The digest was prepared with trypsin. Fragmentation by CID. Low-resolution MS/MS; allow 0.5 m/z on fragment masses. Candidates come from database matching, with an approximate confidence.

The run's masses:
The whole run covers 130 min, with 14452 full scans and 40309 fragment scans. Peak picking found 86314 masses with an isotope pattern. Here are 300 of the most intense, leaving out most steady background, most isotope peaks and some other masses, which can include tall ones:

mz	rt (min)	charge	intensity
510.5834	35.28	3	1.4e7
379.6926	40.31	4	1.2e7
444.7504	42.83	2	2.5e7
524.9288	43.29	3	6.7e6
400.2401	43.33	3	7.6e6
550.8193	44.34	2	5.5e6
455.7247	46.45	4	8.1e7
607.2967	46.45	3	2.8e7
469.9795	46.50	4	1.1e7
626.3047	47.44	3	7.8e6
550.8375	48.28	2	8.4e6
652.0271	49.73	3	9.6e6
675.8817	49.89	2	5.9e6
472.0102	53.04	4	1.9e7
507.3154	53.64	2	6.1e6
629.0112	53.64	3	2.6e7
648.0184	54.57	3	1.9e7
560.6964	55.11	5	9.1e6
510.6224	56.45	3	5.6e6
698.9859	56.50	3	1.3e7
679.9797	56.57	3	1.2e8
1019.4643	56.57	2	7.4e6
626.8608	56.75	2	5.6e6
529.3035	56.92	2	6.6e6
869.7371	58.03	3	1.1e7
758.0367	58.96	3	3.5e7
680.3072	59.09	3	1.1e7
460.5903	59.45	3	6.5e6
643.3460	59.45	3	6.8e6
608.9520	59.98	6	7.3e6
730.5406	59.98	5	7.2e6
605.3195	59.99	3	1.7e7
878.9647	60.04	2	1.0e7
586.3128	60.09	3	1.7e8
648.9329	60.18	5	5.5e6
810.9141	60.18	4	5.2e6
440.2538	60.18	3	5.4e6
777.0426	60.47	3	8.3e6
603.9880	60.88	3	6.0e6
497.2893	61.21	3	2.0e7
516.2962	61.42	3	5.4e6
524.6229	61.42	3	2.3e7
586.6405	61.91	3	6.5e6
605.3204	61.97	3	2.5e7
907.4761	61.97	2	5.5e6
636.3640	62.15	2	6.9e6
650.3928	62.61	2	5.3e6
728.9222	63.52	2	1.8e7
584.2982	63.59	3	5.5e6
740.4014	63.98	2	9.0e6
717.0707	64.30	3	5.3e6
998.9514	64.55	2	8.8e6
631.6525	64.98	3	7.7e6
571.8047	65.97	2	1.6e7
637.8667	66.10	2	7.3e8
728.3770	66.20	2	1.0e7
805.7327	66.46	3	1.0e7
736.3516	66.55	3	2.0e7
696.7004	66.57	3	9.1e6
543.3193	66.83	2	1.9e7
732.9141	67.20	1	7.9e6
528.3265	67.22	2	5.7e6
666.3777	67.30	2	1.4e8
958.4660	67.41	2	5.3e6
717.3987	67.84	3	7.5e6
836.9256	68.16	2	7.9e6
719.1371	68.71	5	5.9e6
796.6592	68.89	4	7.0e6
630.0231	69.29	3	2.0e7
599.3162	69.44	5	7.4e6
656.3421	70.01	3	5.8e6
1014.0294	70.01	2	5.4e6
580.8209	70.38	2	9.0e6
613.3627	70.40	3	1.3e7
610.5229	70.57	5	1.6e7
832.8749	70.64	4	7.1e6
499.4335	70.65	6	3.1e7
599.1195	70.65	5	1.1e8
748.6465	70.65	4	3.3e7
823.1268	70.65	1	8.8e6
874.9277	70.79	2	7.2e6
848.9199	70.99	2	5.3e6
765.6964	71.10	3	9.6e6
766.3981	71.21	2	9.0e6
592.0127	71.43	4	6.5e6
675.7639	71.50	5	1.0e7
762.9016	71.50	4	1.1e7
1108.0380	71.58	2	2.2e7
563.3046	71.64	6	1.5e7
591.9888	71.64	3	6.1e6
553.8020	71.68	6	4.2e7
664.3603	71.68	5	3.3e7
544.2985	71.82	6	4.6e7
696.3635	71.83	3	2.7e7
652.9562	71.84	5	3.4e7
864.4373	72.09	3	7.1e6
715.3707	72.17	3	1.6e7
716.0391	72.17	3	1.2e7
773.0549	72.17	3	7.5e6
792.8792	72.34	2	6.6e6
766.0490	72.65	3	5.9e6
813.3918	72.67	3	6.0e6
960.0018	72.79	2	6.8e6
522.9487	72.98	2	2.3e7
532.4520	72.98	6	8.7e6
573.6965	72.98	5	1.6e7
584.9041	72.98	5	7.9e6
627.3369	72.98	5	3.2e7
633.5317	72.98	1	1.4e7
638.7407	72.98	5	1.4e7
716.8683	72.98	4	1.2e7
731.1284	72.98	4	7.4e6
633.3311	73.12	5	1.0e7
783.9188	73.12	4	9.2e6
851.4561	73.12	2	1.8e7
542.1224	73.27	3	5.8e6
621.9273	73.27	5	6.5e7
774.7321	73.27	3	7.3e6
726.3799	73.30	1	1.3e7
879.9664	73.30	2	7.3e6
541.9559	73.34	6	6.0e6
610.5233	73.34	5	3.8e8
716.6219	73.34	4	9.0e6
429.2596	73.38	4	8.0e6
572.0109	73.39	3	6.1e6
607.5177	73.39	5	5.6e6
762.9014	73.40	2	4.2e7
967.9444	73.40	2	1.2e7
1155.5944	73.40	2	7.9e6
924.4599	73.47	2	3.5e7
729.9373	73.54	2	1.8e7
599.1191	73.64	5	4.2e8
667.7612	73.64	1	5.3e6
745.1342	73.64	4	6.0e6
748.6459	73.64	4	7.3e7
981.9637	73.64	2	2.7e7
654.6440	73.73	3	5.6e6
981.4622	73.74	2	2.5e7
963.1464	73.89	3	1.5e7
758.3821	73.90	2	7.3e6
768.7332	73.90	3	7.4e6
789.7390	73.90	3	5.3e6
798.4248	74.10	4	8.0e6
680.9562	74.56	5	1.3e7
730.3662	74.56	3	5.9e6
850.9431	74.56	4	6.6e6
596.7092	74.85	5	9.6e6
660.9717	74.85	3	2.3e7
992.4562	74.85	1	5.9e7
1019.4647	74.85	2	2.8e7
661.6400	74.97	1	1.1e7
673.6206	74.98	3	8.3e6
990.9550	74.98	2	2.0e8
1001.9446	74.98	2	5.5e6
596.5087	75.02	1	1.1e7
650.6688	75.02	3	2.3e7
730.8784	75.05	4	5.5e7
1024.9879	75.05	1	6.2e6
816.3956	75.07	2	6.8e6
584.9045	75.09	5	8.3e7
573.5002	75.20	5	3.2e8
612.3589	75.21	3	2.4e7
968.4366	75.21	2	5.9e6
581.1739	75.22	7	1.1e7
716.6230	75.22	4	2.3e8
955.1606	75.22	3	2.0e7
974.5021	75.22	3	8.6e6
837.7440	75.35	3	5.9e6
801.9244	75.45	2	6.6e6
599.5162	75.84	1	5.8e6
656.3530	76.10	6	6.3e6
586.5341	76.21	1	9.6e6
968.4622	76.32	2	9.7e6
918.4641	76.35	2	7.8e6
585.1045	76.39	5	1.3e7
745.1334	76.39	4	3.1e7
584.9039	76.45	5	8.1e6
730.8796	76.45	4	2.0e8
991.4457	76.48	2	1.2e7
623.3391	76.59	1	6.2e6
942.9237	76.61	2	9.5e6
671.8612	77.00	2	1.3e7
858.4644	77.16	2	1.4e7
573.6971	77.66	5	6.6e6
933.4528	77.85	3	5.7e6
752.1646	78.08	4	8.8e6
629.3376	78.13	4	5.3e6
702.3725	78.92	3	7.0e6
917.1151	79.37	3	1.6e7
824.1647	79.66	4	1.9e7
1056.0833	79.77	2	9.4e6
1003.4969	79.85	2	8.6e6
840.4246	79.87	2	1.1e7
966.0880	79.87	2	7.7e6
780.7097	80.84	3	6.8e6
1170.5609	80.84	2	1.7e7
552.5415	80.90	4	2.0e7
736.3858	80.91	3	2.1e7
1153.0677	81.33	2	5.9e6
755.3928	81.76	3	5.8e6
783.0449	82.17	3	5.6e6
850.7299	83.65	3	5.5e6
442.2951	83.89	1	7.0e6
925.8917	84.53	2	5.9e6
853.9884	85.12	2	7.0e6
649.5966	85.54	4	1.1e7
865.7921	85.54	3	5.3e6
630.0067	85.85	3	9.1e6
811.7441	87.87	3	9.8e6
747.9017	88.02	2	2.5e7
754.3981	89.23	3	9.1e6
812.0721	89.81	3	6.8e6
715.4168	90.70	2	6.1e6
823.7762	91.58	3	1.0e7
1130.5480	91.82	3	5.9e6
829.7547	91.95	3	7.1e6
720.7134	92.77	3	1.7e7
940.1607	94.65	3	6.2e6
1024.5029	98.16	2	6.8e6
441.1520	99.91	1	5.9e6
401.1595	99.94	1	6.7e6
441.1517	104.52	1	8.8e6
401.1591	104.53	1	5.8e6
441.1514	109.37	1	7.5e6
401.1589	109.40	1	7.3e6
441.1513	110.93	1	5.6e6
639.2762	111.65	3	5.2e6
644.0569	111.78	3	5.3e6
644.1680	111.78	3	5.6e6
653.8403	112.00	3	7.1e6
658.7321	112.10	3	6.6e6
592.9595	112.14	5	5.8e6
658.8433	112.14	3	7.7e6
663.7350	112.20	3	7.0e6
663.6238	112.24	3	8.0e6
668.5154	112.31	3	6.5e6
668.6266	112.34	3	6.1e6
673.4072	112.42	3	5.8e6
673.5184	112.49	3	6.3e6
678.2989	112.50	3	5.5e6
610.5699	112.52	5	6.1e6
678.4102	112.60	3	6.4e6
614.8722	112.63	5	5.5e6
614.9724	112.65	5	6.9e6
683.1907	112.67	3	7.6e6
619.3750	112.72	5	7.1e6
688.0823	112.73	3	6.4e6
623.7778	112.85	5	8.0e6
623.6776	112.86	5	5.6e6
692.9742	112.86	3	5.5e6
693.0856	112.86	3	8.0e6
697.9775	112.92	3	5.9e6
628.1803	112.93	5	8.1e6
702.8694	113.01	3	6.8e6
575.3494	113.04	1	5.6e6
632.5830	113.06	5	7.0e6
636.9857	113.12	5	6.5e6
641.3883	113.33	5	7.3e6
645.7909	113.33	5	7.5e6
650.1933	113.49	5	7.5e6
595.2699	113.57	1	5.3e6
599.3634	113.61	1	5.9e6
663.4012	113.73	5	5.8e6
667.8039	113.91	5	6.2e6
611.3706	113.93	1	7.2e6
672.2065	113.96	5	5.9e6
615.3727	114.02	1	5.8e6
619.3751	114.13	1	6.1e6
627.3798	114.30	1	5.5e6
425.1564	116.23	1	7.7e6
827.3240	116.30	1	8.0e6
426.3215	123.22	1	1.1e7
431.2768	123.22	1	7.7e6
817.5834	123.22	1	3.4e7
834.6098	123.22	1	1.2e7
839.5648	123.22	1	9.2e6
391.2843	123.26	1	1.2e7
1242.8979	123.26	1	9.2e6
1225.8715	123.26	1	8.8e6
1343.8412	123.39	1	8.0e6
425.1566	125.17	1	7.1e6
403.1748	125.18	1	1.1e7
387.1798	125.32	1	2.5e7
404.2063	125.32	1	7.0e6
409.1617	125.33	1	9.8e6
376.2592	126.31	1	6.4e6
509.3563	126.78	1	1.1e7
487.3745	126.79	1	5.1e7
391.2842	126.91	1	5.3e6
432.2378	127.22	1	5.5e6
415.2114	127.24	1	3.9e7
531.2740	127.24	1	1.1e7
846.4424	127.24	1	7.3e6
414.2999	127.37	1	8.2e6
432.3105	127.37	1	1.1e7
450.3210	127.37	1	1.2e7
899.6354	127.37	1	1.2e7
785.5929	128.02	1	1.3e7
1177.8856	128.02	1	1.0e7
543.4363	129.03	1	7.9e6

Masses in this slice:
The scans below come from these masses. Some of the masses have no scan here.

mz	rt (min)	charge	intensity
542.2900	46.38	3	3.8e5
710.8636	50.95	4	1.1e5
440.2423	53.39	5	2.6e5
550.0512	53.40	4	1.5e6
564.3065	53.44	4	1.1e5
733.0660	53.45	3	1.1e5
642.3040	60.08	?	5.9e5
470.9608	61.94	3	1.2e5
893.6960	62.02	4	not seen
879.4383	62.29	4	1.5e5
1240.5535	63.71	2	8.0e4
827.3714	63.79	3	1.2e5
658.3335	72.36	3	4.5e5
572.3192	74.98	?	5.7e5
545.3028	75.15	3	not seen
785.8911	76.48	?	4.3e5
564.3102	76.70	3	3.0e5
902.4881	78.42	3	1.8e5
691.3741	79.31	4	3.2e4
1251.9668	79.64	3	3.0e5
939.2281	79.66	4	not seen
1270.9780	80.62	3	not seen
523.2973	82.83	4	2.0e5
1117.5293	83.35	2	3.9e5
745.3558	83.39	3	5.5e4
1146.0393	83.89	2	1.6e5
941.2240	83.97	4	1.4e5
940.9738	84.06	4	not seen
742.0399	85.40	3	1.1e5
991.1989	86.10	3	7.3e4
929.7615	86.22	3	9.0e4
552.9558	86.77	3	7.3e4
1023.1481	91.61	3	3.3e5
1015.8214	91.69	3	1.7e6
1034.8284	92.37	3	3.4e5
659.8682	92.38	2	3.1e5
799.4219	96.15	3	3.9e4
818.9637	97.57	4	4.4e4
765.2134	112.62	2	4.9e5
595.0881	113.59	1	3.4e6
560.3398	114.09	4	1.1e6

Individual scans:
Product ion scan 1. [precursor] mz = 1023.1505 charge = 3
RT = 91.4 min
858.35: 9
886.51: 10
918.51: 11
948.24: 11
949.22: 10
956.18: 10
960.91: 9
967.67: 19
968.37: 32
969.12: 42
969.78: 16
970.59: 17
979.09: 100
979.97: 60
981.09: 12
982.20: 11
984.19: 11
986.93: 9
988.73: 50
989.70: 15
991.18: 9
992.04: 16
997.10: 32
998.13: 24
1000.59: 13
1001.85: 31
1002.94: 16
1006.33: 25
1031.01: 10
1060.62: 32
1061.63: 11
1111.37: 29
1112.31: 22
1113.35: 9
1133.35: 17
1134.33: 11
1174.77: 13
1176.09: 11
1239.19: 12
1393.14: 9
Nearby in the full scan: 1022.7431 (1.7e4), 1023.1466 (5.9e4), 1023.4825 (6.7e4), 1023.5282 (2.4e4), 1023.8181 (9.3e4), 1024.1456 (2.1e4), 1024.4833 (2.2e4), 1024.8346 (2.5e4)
Assignments: no ion series assigned
Potential peptides: unknown

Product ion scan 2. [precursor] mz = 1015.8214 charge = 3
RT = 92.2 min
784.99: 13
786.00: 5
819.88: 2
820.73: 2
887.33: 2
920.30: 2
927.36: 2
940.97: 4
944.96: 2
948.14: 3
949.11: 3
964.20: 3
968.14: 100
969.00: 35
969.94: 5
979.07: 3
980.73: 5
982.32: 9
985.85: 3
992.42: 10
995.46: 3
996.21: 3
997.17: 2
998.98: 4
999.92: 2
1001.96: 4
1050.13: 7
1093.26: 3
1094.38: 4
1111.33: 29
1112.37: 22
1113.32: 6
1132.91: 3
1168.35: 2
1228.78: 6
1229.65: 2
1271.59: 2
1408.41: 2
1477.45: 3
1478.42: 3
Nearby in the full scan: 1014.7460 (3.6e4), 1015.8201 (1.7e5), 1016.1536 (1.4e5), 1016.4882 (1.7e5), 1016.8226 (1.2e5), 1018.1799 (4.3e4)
Assignments: 784.99: y15(2+), 968.14: y19(2+), 1111.33: b9, 1112.37: b9 M+1
Potential peptides:
1) SDLFQEDLYPPTAGPDPALTAEEWLGGR (uncertain)

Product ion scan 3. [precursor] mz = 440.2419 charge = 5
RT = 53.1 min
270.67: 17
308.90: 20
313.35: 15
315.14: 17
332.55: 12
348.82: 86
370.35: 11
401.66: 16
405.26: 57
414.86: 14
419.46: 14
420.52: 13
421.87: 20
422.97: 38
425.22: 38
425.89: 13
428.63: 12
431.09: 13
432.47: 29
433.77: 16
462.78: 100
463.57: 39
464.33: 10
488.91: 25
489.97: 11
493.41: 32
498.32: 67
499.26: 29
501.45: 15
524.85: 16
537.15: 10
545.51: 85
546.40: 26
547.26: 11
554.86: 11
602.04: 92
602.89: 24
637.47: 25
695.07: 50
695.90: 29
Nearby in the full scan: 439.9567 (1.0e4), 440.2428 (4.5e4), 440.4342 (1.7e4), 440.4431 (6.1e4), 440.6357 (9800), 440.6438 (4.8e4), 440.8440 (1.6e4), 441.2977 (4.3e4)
Assignments: 348.82: y6(2+), 405.26: y7(2+), 462.78: y8(2+), 498.32: y9(2+), 554.86: y10(2+), 488.91: b8(2+), 545.51: b9(2+), 602.04: b10(2+), 637.47: b11(2+), 695.07: b12(2+), 313.35: y5(2+) or a3
Potential peptides:
1) NLLNRHEVILADIASHEPR (probable)

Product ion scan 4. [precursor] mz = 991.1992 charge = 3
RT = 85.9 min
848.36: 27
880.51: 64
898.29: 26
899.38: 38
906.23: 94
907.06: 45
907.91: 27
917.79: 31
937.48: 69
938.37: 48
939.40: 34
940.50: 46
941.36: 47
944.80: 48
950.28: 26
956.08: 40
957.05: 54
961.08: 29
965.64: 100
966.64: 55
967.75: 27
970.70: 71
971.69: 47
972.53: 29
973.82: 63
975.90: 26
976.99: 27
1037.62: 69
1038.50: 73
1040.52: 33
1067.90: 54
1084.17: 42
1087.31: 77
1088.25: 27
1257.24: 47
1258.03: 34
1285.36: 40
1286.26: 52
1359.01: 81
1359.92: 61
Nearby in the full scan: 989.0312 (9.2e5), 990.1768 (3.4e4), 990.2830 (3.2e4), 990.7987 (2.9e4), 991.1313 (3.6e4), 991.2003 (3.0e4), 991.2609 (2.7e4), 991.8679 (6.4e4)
Assignments: 937.48: y17(2+), 1037.62: y19(2+), 1087.31: y20(2+), 1285.36: y24(2+), 1359.01: y25(2+), 898.29: b8
Potential peptides:
1) [+57.0215]-VVFGPELVSLDPEEQFTVLSLSAGRPK (outside chance)

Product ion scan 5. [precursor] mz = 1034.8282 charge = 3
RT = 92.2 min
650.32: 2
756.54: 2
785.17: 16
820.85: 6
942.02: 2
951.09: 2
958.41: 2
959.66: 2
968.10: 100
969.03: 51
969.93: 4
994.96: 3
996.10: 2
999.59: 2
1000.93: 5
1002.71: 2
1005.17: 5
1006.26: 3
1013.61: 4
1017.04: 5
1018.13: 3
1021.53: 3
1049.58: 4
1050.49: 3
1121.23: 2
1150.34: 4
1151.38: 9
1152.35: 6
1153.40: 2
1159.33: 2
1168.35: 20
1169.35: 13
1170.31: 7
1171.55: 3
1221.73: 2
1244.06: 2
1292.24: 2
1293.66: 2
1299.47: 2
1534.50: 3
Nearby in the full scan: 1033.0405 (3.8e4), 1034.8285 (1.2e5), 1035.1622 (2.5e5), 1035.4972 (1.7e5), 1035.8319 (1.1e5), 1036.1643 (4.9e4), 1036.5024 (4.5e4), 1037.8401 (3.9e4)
Assignments: 1299.47: y12, 785.17: y15(2+), 968.10: y19(2+), 1049.58: y20(2+), 1005.17: b8, 1168.35: b9, 1534.50: b13, 1150.34: b9-H2O, 1151.38: b9-NH3, 1006.26: b8 M+1, 1152.35: b9-NH3 M+1, 1169.35: b9 M+1
Potential peptides:
1) [+57.0215]-SDLFQEDLYPPTAGPDPALTAEEWLGGR (outside chance)

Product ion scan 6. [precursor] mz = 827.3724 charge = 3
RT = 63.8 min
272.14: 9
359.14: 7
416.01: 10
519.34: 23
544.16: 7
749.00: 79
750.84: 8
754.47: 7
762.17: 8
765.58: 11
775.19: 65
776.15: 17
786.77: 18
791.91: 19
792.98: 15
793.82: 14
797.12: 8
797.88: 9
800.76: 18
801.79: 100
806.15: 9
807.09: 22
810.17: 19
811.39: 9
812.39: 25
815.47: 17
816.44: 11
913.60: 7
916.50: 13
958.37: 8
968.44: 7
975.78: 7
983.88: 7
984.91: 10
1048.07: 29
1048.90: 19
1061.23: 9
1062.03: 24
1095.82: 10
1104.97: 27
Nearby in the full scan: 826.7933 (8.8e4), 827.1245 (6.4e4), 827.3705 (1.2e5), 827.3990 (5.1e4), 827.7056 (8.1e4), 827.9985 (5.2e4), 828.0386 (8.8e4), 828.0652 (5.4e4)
Assignments: 272.14: y2, 359.14: y3, 544.16: y5, 762.17: y13(2+), 975.78: y17(2+), 958.37: b9, 1104.97: b20(2+), 916.50: b16-H2O(2+)
Potential peptides:
1) C[+57.0215]LAVSPVC[+57.0215]AWC[+57.0215]SDETLSQGSPR (probable)

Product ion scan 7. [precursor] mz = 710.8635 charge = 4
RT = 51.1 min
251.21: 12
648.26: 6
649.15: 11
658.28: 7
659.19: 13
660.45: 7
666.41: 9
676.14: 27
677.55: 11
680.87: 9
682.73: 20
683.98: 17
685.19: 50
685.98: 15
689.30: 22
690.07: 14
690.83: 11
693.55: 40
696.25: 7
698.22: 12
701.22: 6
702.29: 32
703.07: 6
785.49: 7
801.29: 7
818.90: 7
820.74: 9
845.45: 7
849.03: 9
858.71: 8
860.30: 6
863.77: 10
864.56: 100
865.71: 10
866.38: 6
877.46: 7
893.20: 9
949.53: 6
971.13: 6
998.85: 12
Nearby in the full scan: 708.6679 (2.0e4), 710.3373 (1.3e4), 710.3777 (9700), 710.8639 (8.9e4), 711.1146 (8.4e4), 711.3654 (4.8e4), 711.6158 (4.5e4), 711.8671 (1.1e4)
Assignments: no ion series assigned
Potential peptides: unidentified

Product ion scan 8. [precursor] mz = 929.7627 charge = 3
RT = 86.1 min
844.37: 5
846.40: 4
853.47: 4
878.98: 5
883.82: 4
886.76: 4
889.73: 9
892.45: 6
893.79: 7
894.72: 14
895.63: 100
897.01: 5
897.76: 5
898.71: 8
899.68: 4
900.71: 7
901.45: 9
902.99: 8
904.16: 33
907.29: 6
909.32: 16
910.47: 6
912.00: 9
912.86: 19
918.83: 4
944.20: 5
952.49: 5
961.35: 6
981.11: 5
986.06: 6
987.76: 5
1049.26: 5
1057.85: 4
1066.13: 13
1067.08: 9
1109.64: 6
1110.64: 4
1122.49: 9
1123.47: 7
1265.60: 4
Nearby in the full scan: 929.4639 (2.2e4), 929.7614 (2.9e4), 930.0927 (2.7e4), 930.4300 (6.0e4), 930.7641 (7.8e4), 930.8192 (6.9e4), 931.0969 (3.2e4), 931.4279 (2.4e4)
Assignments: 986.06: y17(2+), 1066.13: y18(2+), 1122.49: y19(2+)
Potential peptides:
1) SN[+0.9840]GGNLLC[+57.0215]AVDESNDHVLSVWDWAK (outside chance)
2) SNGGN[+0.9840]LLC[+57.0215]AVDESNDHVLSVWDWAK (outside chance)
The fragments leave the site open.

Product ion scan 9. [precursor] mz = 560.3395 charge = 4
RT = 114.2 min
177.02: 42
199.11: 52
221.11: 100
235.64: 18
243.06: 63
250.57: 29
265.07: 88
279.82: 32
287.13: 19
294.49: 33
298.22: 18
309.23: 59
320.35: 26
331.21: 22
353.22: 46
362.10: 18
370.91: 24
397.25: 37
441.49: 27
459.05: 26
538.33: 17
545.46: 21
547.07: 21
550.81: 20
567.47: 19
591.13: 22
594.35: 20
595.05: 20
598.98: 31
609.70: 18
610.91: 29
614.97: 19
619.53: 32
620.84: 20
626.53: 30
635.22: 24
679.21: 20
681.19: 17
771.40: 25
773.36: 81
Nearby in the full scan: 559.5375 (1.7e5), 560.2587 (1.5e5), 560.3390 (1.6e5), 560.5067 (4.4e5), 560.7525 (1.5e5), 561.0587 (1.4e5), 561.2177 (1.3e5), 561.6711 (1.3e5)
Assignments: 609.70: y11(2+), 199.11: b2, 547.07: b11(2+), 353.22: y3-H2O
Potential peptides:
1) VVELLAEGIPAHVIQLGKPVR (probable)

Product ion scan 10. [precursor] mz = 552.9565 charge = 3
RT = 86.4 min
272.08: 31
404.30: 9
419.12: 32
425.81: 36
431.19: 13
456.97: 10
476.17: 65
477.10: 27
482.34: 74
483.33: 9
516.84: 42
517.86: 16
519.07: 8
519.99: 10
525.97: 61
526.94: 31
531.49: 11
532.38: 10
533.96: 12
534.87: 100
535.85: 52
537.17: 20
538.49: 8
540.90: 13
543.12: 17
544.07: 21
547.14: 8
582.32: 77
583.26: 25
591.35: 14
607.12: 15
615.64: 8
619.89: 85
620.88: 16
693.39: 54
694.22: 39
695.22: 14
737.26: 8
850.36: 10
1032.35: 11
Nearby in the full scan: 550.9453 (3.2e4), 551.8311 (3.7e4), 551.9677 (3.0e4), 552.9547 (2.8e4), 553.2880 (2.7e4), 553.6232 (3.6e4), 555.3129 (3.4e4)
Assignments: 272.08: y2, 419.12: y3, 476.17: y4, 607.12: y5, 694.22: y6, 404.30: y7(2+), 737.26: b7, 850.36: b8, 425.81: b8(2+), 482.34: b9(2+), 525.97: b10(2+), 591.35: b11(2+), 619.89: b12(2+), 693.39: b13(2+), 516.84: b10-H2O(2+), 582.32: b11-H2O(2+), 547.14: parent-H2O(3+), 477.10: y4 M+1, 695.22: y6 M+1
Potential peptides:
1) [+57.0215]-HGSALDVLLSMGFPR (uncertain)
2) H[+57.0215]GSALDVLLSMGFPR (outside chance)
The fragments leave the site open.

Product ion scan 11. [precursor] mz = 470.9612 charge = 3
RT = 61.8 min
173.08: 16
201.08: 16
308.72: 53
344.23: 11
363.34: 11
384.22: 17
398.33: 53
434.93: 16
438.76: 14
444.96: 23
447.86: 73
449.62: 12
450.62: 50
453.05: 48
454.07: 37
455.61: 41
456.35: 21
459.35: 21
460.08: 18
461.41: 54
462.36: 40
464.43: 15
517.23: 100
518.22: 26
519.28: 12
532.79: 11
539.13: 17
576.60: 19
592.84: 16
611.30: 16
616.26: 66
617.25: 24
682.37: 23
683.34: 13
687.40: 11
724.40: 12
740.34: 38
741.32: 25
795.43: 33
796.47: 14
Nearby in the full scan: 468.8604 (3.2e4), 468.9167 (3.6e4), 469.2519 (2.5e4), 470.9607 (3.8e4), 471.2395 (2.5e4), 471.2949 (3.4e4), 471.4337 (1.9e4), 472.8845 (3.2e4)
Assignments: 173.08: y3(2+), 460.08: y4, 517.23: y5, 616.26: y6, 308.72: y6(2+), 687.40: y7, 344.23: y7(2+), 592.84: y11(2+), 611.30: b5, 724.40: b6, 795.43: b7, 398.33: b7(2+), 447.86: b8(2+), 438.76: b8-H2O(2+), 518.22: y5 M+1, 617.25: y6 M+1, 796.47: b7 M+1
Potential peptides:
1) LIRIDLAVGDVVK (secure)

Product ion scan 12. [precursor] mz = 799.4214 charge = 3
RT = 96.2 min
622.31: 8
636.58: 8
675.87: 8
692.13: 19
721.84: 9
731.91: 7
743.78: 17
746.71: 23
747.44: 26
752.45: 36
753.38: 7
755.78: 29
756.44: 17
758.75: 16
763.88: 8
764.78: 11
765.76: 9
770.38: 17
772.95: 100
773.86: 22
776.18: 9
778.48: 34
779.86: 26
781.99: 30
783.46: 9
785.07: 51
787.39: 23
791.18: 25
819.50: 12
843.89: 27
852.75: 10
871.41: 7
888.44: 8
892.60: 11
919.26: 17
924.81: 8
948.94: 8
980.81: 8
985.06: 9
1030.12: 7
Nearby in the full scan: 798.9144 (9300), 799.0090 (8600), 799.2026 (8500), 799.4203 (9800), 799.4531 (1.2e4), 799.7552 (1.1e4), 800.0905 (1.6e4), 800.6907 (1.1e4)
Assignments: 948.94: y18(2+), 636.58: b13(2+), 888.44: b18(2+), 980.81: b20(2+), 1030.12: b21(2+), 770.38: y14(2+) or b16-H2O(2+)
Potential peptides:
1) TDIVAGSTIDQAVNATFAALVYR (uncertain)

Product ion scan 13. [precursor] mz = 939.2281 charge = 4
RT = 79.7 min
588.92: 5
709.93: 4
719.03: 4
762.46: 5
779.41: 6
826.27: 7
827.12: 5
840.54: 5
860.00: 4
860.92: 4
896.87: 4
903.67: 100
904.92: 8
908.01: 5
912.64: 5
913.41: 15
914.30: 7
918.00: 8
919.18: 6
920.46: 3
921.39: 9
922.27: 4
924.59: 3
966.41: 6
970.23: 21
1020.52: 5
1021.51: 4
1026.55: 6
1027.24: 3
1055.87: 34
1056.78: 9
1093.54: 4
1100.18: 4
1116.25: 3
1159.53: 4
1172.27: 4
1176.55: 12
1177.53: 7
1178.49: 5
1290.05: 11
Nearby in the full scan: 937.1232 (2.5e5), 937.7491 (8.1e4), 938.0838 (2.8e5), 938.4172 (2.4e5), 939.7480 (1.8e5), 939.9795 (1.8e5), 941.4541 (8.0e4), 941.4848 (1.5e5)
Assignments: 966.41: y8, 1176.55: y10, 1116.25: y19(2+), 762.46: b15(2+), 1020.52: b19(2+), 1290.05: b24(2+), 921.39: b8-H2O, 922.27: b8-H2O M+1, 1177.53: y10 M+1
Potential peptides:
1) VLALYNQHNPGASASPC[+57.0215]C[+57.0215]VPQALEPLPIVYYVGR (uncertain)

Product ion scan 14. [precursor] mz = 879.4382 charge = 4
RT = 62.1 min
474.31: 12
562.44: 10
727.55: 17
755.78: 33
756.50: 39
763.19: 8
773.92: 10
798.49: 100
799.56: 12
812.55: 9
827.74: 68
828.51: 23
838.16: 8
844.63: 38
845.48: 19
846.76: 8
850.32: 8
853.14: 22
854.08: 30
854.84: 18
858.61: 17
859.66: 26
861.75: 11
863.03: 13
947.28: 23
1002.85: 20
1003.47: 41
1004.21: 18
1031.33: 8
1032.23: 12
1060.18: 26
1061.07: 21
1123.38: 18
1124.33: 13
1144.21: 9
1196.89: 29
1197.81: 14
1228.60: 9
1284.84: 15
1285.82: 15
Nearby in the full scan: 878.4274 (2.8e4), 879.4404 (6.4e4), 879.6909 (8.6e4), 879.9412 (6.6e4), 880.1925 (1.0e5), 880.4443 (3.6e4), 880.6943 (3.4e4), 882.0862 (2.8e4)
Assignments: 850.32: y8, 947.28: y9, 474.31: y9(2+), 1228.60: y12, 727.55: y14(2+), 755.78: y15(2+), 812.55: y16(2+), 861.75: y17(2+), 1196.89: y23(2+), 798.49: y23(3+), 1123.38: b11, 562.44: b11(2+), 1003.47: b19(2+), 1031.33: b20(2+), 1144.21: b22(2+), 763.19: b22(3+), 1284.84: b25(2+), 1060.18: y10 or b31-H2O(3+), 1124.33: b11 M+1
Potential peptides:
1) AQVHVSEEGGEPEAMLQVLGPKPALPEGTEDTAK (probable)

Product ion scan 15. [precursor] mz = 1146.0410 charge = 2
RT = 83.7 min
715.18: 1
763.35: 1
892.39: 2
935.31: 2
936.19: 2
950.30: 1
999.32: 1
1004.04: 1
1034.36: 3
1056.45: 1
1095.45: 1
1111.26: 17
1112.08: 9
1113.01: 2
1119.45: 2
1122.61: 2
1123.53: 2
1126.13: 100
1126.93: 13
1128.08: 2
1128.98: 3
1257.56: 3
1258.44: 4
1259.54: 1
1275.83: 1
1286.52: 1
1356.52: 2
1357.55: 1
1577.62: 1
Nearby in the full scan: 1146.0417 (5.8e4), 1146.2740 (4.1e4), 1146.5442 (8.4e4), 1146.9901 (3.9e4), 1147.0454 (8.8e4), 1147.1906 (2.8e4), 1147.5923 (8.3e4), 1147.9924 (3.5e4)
Assignments: 763.35: y6, 892.39: y7, 1257.56: y10, 1034.36: b9
Potential peptides:
1) [+57.0215]-IDIDNSGYVSDYELQDLFK (outside chance)

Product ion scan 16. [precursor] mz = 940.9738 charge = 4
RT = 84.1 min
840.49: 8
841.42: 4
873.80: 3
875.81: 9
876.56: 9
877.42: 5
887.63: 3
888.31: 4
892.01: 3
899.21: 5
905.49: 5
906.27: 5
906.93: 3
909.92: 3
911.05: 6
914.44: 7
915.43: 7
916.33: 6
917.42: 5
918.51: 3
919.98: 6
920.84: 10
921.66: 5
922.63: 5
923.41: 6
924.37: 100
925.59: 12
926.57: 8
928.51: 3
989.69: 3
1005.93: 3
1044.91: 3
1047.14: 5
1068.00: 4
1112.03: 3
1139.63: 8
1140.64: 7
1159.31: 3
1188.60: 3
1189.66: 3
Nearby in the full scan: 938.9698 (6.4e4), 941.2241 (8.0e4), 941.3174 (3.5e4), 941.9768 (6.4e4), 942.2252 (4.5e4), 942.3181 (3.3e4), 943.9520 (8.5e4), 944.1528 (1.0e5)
Assignments: 905.49: y7, 840.49: y14(2+), 875.81: y15(2+), 1139.63: y20(2+)
Potential peptides:
1) ASKPGWWLLDTEVGENQVAGMQTPFLIIDKEC[+57.0215]K (probable)

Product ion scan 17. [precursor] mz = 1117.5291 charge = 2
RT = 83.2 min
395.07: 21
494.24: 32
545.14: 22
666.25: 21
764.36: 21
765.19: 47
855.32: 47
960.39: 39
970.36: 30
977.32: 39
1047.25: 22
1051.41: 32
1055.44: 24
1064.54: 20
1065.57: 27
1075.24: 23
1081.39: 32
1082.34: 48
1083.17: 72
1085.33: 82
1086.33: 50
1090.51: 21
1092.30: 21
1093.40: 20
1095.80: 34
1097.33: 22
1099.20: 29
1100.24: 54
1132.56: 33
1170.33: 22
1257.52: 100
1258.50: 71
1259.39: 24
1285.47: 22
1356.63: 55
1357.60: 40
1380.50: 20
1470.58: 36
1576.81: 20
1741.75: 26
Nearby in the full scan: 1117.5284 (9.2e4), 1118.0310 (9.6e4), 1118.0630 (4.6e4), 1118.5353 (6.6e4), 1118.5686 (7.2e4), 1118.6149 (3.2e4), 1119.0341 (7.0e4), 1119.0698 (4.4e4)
Assignments: 1055.44: y8, 1170.33: y9, 1257.52: y10, 1356.63: y11, 1576.81: y13, 977.32: b9, 1064.54: b10, 960.39: b9-NH3, 1047.25: b10-NH3, 1258.50: y10 M+1, 1357.60: y11 M+1
Potential peptides:
1) IDIDNSGYVSDYELQDLFK (probable)

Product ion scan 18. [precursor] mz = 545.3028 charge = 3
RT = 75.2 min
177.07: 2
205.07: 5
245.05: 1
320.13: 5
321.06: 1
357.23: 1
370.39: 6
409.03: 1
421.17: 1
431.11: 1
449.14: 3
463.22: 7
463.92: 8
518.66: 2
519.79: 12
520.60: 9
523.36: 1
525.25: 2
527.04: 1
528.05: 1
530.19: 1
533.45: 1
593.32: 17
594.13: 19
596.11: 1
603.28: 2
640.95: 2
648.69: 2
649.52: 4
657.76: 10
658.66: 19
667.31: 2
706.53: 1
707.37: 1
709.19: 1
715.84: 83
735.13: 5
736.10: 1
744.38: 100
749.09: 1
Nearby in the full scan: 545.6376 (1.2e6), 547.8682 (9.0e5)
Assignments: 370.39: y6(2+), 463.22: y8(2+), 519.79: y9(2+), 593.32: y10(2+), 657.76: y11(2+), 715.84: y12(2+), 205.07: b2, 320.13: b3, 449.14: b4, 744.38: b13(2+) or y13(2+)
Potential peptides:
1) FGDEFLGELRLPLK (favoured)
2) FGDEFLGELRIPLK (outside chance)
Mass alone cannot separate the I and L versions.

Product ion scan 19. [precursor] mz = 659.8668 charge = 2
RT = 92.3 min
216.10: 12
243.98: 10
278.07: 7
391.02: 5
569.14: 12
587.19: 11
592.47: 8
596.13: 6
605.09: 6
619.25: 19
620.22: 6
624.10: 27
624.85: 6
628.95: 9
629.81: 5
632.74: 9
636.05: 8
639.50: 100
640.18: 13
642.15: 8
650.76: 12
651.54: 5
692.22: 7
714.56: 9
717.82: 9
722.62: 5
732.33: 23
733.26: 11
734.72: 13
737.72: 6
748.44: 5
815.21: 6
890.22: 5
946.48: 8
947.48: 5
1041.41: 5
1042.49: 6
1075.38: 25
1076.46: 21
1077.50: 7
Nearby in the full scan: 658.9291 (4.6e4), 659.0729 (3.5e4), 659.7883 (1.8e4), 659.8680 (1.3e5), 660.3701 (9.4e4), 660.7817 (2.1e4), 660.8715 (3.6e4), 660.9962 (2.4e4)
Assignments: 278.07: y2, 391.02: y3, 619.25: y5, 732.33: y6, 946.48: y8, 1075.38: y9, 243.98: b2, 587.19: b5, 815.21: b7, 1041.41: b9, 569.14: b5-H2O, 216.10: a2, 650.76: parent-H2O(2+), 620.22: y5 M+1, 733.26: y6 M+1, 947.48: y8 M+1, 1076.46: y9 M+1
Potential peptides:
1) [+57.0215]-SVETLLDLIMK (favoured)

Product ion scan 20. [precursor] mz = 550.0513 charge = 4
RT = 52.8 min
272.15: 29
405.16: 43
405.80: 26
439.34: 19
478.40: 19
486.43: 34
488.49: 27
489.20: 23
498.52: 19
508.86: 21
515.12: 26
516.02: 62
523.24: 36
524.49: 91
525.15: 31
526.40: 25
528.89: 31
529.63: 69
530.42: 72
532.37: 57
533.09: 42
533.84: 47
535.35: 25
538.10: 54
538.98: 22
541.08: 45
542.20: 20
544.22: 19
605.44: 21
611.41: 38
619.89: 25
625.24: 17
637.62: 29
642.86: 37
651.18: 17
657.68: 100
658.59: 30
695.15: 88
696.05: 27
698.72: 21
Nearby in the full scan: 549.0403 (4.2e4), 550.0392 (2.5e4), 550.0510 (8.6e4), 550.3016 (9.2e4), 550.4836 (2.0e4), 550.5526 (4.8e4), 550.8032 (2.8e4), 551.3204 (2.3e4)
Assignments: 272.15: y2, 538.10: y4, 625.24: y5, 498.52: y9(2+), 619.89: y16(3+), 439.34: b7(2+), 637.62: b11(2+), 525.15: b14(3+), 642.86: b17(3+), 611.41: y11(2+) or b5, 695.15: b12(2+) or y18(3+), 538.98: y4 M+1
Potential peptides:
1) NLLNRHEVILADIASHEPR (secure)

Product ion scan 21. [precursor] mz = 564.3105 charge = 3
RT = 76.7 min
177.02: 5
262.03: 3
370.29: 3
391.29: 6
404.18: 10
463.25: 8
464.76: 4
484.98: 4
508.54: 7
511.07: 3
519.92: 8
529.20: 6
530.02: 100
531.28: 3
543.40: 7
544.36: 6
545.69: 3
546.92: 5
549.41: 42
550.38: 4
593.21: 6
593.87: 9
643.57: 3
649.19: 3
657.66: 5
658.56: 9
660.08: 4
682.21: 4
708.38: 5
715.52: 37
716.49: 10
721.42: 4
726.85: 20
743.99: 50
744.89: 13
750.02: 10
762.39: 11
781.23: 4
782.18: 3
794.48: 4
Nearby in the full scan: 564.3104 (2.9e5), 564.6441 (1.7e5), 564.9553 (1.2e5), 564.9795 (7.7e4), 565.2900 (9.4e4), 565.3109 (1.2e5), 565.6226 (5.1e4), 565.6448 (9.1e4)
Assignments: 463.25: y8(2+), 519.92: y9(2+), 593.87: y10(2+), 715.52: y12(2+), 743.99: y13(2+), 262.03: b2, 177.02: a1
Potential peptides:
1) [+57.0215]-FGDEFLGELRLPLK (uncertain)
2) [+57.0215]-FGDEFLGELRIPLK (outside chance)
Mass alone cannot separate the I and L versions.

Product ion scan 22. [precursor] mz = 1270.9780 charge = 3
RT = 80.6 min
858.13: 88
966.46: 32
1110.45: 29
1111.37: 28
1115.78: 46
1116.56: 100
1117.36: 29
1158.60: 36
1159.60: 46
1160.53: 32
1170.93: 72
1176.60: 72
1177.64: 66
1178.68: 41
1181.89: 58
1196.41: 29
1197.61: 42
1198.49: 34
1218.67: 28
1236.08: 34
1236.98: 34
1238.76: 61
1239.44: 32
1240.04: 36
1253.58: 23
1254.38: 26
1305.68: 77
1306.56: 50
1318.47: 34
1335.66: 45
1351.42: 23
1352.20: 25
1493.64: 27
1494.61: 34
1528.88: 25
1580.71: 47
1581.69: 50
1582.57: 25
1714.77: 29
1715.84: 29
Assignments: 966.46: y8, 1176.60: y10, 1305.68: y11, 1714.77: y15, 858.13: y15(2+), 1116.56: y19(2+), 1159.60: y20(2+), 1238.76: y22(2+), 1351.42: y25(2+), 1110.45: b9, 1335.66: b12, 1493.64: b14, 1580.71: b15, 1253.58: b23(2+), 1318.47: b24(2+), 1158.60: y10-H2O, 1177.64: y10 M+1, 1306.56: y11 M+1, 1581.69: b15 M+1, 1715.84: y15 M+1
Potential peptides:
1) [+57.0215]-VLALYNQHNPGASASPC[+57.0215]C[+57.0215]VPQALEPLPIVYYVGR (outside chance)
2) VLALYNQH[+57.0215]NPGASASPC[+57.0215]C[+57.0215]VPQALEPLPIVYYVGR (outside chance)
The fragments leave the site open.

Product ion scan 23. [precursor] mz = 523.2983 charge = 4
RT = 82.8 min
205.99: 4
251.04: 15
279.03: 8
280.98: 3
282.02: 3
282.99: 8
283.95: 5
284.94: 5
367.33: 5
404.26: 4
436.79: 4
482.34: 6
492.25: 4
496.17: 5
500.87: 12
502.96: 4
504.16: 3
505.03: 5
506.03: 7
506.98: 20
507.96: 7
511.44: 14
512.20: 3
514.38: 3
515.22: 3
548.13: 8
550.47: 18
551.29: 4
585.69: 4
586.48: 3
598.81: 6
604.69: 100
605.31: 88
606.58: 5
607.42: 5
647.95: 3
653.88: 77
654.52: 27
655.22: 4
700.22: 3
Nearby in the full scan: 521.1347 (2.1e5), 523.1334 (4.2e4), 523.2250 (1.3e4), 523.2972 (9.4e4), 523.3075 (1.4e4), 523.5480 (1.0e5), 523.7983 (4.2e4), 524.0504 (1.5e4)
Assignments: 500.87: y9(2+), 550.47: y10(2+), 604.69: y17(3+), 653.88: y18(3+), 279.03: b2, 251.04: a2
Potential peptides:
1) MFGIDKDAIVQAVK[+57.0215]GLVTK (uncertain)
2) MFGIDKDAIVQAVKGLVTK[+57.0215] (outside chance)
The fragments leave the site open.

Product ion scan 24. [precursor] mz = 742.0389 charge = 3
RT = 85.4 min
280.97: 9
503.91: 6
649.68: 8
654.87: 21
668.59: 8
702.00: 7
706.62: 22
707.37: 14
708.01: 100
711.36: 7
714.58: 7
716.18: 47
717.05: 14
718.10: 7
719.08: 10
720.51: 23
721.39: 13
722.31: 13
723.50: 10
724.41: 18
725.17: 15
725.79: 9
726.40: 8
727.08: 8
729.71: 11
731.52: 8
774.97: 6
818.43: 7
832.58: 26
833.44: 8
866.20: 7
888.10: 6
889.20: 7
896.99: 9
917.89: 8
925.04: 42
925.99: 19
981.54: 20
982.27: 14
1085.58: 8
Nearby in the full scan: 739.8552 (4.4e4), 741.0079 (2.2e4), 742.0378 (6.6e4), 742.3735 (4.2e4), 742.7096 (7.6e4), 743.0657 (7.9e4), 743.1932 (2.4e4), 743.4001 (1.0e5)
Assignments: 725.79: y12(2+), 774.97: y13(2+), 832.58: y14(2+), 925.04: y16(2+), 981.54: y17(2+), 654.87: b12(2+) or y17(3+)
Potential peptides:
1) FDLGQDVIDFTGH[+57.0215]SLALYR (outside chance)
2) FDLGQDVID[+57.0215]FTGHSLALYR (outside chance)
The fragments leave the site open.

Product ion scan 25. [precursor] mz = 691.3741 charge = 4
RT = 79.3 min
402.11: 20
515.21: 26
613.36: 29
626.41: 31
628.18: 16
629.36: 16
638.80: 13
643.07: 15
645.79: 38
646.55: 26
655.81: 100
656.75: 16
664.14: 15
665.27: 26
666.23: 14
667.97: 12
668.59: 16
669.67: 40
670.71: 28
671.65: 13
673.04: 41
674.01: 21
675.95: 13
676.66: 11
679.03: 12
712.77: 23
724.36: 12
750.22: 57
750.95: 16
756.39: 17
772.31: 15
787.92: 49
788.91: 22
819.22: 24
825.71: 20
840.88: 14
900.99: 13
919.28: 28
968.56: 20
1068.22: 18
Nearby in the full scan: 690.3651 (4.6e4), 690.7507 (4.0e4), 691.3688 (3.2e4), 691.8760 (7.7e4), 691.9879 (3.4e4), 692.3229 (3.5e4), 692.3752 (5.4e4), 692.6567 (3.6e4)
Assignments: 402.11: y3, 515.21: y4, 628.18: y5, 756.39: y6, 968.56: b17(2+), 669.67: b18(3+), 1068.22: b19(2+), 750.22: b20(3+), 787.92: b21(3+)
Potential peptides:
1) [+57.0215]-TGFTPLHIAAHYENLNVAQLLLNR (outside chance)
2) TGFTPLHIAAH[+57.0215]YENLNVAQLLLNR (outside chance)
3) TGFTPLH[+57.0215]IAAHYENLNVAQLLLNR (outside chance)
The fragments leave the site open.

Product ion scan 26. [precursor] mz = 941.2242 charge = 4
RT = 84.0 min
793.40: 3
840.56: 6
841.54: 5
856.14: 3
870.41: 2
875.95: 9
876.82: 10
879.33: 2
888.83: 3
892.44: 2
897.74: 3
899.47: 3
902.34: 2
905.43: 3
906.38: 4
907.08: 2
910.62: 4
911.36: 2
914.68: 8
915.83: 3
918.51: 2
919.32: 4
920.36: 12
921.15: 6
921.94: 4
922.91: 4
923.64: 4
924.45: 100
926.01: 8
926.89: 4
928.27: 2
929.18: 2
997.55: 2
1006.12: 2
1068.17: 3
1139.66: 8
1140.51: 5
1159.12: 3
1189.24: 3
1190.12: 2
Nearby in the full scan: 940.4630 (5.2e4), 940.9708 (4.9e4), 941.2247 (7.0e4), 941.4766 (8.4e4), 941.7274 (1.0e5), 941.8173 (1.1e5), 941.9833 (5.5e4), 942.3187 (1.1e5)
Assignments: 905.43: y7, 875.95: y15(2+)
Potential peptides:
1) ASKPGWWLLDTEVGENQVAGMQTPFLIIDKEC[+57.0215]K isolated at M+1 (uncertain)

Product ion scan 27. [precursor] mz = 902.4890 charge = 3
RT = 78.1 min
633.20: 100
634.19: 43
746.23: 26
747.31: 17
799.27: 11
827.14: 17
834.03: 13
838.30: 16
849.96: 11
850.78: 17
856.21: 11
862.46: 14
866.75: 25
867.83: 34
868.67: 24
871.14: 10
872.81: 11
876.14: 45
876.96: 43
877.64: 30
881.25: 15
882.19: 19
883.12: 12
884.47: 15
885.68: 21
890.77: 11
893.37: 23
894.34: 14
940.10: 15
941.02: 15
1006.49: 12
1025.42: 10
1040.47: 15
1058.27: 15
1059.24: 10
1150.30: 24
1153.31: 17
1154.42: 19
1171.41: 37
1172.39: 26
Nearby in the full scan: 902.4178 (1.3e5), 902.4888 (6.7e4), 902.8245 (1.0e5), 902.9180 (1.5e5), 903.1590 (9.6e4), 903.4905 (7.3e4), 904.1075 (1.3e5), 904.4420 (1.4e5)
Assignments: 827.14: y7, 1040.47: y9, 1153.31: y10, 884.47: y15(2+)
Potential peptides:
1) TGFTPLHIAAHYENLNVAQLLLNR (probable)

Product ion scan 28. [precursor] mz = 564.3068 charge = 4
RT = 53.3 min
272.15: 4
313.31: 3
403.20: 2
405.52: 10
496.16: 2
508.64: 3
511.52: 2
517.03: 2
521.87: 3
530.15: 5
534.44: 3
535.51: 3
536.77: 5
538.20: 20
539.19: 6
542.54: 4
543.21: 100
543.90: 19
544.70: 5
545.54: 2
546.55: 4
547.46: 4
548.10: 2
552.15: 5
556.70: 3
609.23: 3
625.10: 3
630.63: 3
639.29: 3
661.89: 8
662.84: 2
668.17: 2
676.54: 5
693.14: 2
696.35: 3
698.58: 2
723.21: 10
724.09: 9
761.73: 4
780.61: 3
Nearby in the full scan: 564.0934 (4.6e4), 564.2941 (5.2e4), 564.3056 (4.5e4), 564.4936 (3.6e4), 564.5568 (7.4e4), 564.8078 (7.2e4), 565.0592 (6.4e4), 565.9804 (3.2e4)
Compared with scan 20, the neutral mass is about 57.02 Da heavier. Shared peaks include scan 20's y2, y4 and y5. Moved by the same mass, divided by the ion's charge: that scan's b14(3+) to 543.90.
Assignments: 272.15: y2, 538.20: y4, 625.10: y5, 696.35: y6, 405.52: y7(2+), 723.21: b12(2+), 543.90: b14(3+), 539.19: y4 M+1
Potential peptides:
1) [+57.0215]-NLLNRHEVILADIASHEPR (uncertain)
2) NLLNRH[+57.0215]EVILADIASHEPR (outside chance)
The fragments leave the site open.

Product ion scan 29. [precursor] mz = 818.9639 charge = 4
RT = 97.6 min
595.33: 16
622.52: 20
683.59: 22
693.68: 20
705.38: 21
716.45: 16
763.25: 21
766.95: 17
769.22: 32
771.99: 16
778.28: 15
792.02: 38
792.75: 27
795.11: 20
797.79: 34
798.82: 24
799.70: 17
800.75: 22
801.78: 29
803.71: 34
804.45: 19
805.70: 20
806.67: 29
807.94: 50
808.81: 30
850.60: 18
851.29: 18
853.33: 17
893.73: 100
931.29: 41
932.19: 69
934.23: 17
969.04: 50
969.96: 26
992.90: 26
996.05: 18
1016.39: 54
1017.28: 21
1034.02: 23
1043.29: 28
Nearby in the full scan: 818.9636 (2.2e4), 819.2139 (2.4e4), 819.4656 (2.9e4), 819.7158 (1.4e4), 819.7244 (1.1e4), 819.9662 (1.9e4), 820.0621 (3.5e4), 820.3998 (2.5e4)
Assignments: no ion series assigned
Potential peptides: no peptide assigned

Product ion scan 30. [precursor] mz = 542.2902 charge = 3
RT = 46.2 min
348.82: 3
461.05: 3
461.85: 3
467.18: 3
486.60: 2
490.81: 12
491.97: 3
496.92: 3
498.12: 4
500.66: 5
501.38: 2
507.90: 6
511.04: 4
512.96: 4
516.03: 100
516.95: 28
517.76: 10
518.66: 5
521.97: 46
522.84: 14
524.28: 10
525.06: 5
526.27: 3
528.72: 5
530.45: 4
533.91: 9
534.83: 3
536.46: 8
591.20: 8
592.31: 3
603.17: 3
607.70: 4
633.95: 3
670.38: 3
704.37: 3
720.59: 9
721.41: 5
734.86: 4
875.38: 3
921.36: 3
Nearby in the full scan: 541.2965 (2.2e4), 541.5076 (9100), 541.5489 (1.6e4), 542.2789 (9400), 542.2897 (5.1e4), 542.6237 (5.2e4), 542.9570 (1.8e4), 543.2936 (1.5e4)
Assignments: no ion series assigned
Potential peptides: unidentified

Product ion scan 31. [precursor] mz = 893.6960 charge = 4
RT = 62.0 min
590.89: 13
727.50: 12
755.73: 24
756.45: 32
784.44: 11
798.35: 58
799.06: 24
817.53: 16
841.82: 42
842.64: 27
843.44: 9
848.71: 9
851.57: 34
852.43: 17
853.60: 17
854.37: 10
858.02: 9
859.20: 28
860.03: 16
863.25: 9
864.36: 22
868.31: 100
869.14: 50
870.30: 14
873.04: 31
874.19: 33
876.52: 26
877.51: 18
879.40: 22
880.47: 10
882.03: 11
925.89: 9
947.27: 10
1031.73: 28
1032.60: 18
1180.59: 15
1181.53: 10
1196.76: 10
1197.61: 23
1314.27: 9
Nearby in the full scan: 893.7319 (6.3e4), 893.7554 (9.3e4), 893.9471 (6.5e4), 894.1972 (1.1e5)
Assignments: 947.27: y9, 727.50: y14(2+), 1196.76: y23(2+), 798.35: y23(3+), 879.40: y26(3+), 1180.59: b11, 590.89: b11(2+), 1031.73: b19(2+), 925.89: y18(2+) or b17(2+), 1181.53: b11 M+1
Potential peptides:
1) [+57.0215]-AQVHVSEEGGEPEAMLQVLGPKPALPEGTEDTAK (outside chance)
2) AQVHVSEEGGE[+57.0215]PEAMLQVLGPKPALPEGTEDTAK (outside chance)
3) AQVH[+57.0215]VSEEGGEPEAMLQVLGPKPALPEGTEDTAK (outside chance)
The fragments leave the site open.

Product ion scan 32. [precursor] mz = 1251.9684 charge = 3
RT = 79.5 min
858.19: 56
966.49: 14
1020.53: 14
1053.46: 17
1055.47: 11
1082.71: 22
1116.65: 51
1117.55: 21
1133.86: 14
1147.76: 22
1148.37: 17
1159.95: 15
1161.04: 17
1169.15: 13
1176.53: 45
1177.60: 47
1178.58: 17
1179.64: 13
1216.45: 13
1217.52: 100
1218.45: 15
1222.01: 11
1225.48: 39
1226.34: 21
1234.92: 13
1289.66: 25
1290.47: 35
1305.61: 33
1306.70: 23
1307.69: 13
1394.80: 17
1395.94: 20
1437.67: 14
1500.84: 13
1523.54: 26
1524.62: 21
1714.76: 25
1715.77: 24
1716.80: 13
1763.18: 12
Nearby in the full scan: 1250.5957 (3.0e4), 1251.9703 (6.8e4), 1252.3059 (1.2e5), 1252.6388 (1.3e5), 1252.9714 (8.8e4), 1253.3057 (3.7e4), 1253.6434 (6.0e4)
Assignments: 966.49: y8, 1176.53: y10, 1305.61: y11, 1714.76: y15, 858.19: y15(2+), 1053.46: b9, 1523.54: b15, 1020.53: b19(2+), 1225.48: b23(2+), 1289.66: b24(2+), 1394.80: b26(2+), 1216.45: b23-NH3(2+) or b23-H2O(2+), 1306.70: y11 M+1, 1524.62: b15 M+1, 1715.77: y15 M+1
Potential peptides:
1) VLALYNQHNPGASASPC[+57.0215]C[+57.0215]VPQALEPLPIVYYVGR (uncertain)

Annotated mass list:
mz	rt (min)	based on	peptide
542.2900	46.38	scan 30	unknown
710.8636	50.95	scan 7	unknown
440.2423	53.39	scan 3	NLLNRHEVILADIASHEPR
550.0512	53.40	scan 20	NLLNRHEVILADIASHEPR
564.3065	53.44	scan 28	[+57.0215]-NLLNRHEVILADIASHEPR (uncertain)
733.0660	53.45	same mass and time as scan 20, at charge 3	NLLNRHEVILADIASHEPR
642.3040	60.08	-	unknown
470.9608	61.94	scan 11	LIRIDLAVGDVVK
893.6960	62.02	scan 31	[+57.0215]-AQVHVSEEGGEPEAMLQVLGPKPALPEGTEDTAK (only a guess)
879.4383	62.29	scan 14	AQVHVSEEGGEPEAMLQVLGPKPALPEGTEDTAK
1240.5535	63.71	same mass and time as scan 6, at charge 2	C[+57.0215]LAVSPVC[+57.0215]AWC[+57.0215]SDETLSQGSPR
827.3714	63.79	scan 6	C[+57.0215]LAVSPVC[+57.0215]AWC[+57.0215]SDETLSQGSPR
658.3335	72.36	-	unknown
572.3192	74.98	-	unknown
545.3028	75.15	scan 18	FGDEFLGELRLPLK (I or L uncertain)
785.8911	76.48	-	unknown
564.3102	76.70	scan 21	[+57.0215]-FGDEFLGELRLPLK (uncertain)
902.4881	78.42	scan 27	TGFTPLHIAAHYENLNVAQLLLNR
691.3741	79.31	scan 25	[+57.0215]-TGFTPLHIAAHYENLNVAQLLLNR (only a guess)
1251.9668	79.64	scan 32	VLALYNQHNPGASASPC[+57.0215]C[+57.0215]VPQALEPLPIVYYVGR (uncertain)
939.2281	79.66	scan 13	VLALYNQHNPGASASPC[+57.0215]C[+57.0215]VPQALEPLPIVYYVGR (uncertain)
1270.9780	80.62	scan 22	[+57.0215]-VLALYNQHNPGASASPC[+57.0215]C[+57.0215]VPQALEPLPIVYYVGR (only a guess)
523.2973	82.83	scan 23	MFGIDKDAIVQAVK[+57.0215]GLVTK (uncertain)
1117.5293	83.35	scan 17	IDIDNSGYVSDYELQDLFK
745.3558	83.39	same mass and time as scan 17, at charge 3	IDIDNSGYVSDYELQDLFK
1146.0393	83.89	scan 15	[+57.0215]-IDIDNSGYVSDYELQDLFK (only a guess)
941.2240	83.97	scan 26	ASKPGWWLLDTEVGENQVAGMQTPFLIIDKEC[+57.0215]K isolated at M+1 (only a guess)
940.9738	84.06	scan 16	ASKPGWWLLDTEVGENQVAGMQTPFLIIDKEC[+57.0215]K
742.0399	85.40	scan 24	FDLGQDVIDFTGH[+57.0215]SLALYR (only a guess)
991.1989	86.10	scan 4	[+57.0215]-VVFGPELVSLDPEEQFTVLSLSAGRPK (only a guess)
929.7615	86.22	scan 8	SN[+0.9840]GGNLLC[+57.0215]AVDESNDHVLSVWDWAK (only a guess)
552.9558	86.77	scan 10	[+57.0215]-HGSALDVLLSMGFPR (uncertain)
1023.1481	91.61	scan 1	unknown
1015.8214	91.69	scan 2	SDLFQEDLYPPTAGPDPALTAEEWLGGR (uncertain)
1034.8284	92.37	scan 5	[+57.0215]-SDLFQEDLYPPTAGPDPALTAEEWLGGR (only a guess)
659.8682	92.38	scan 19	[+57.0215]-SVETLLDLIMK (uncertain)
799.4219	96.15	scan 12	TDIVAGSTIDQAVNATFAALVYR (uncertain)
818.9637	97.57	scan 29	unknown
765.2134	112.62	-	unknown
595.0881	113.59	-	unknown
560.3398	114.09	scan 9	VVELLAEGIPAHVIQLGKPVR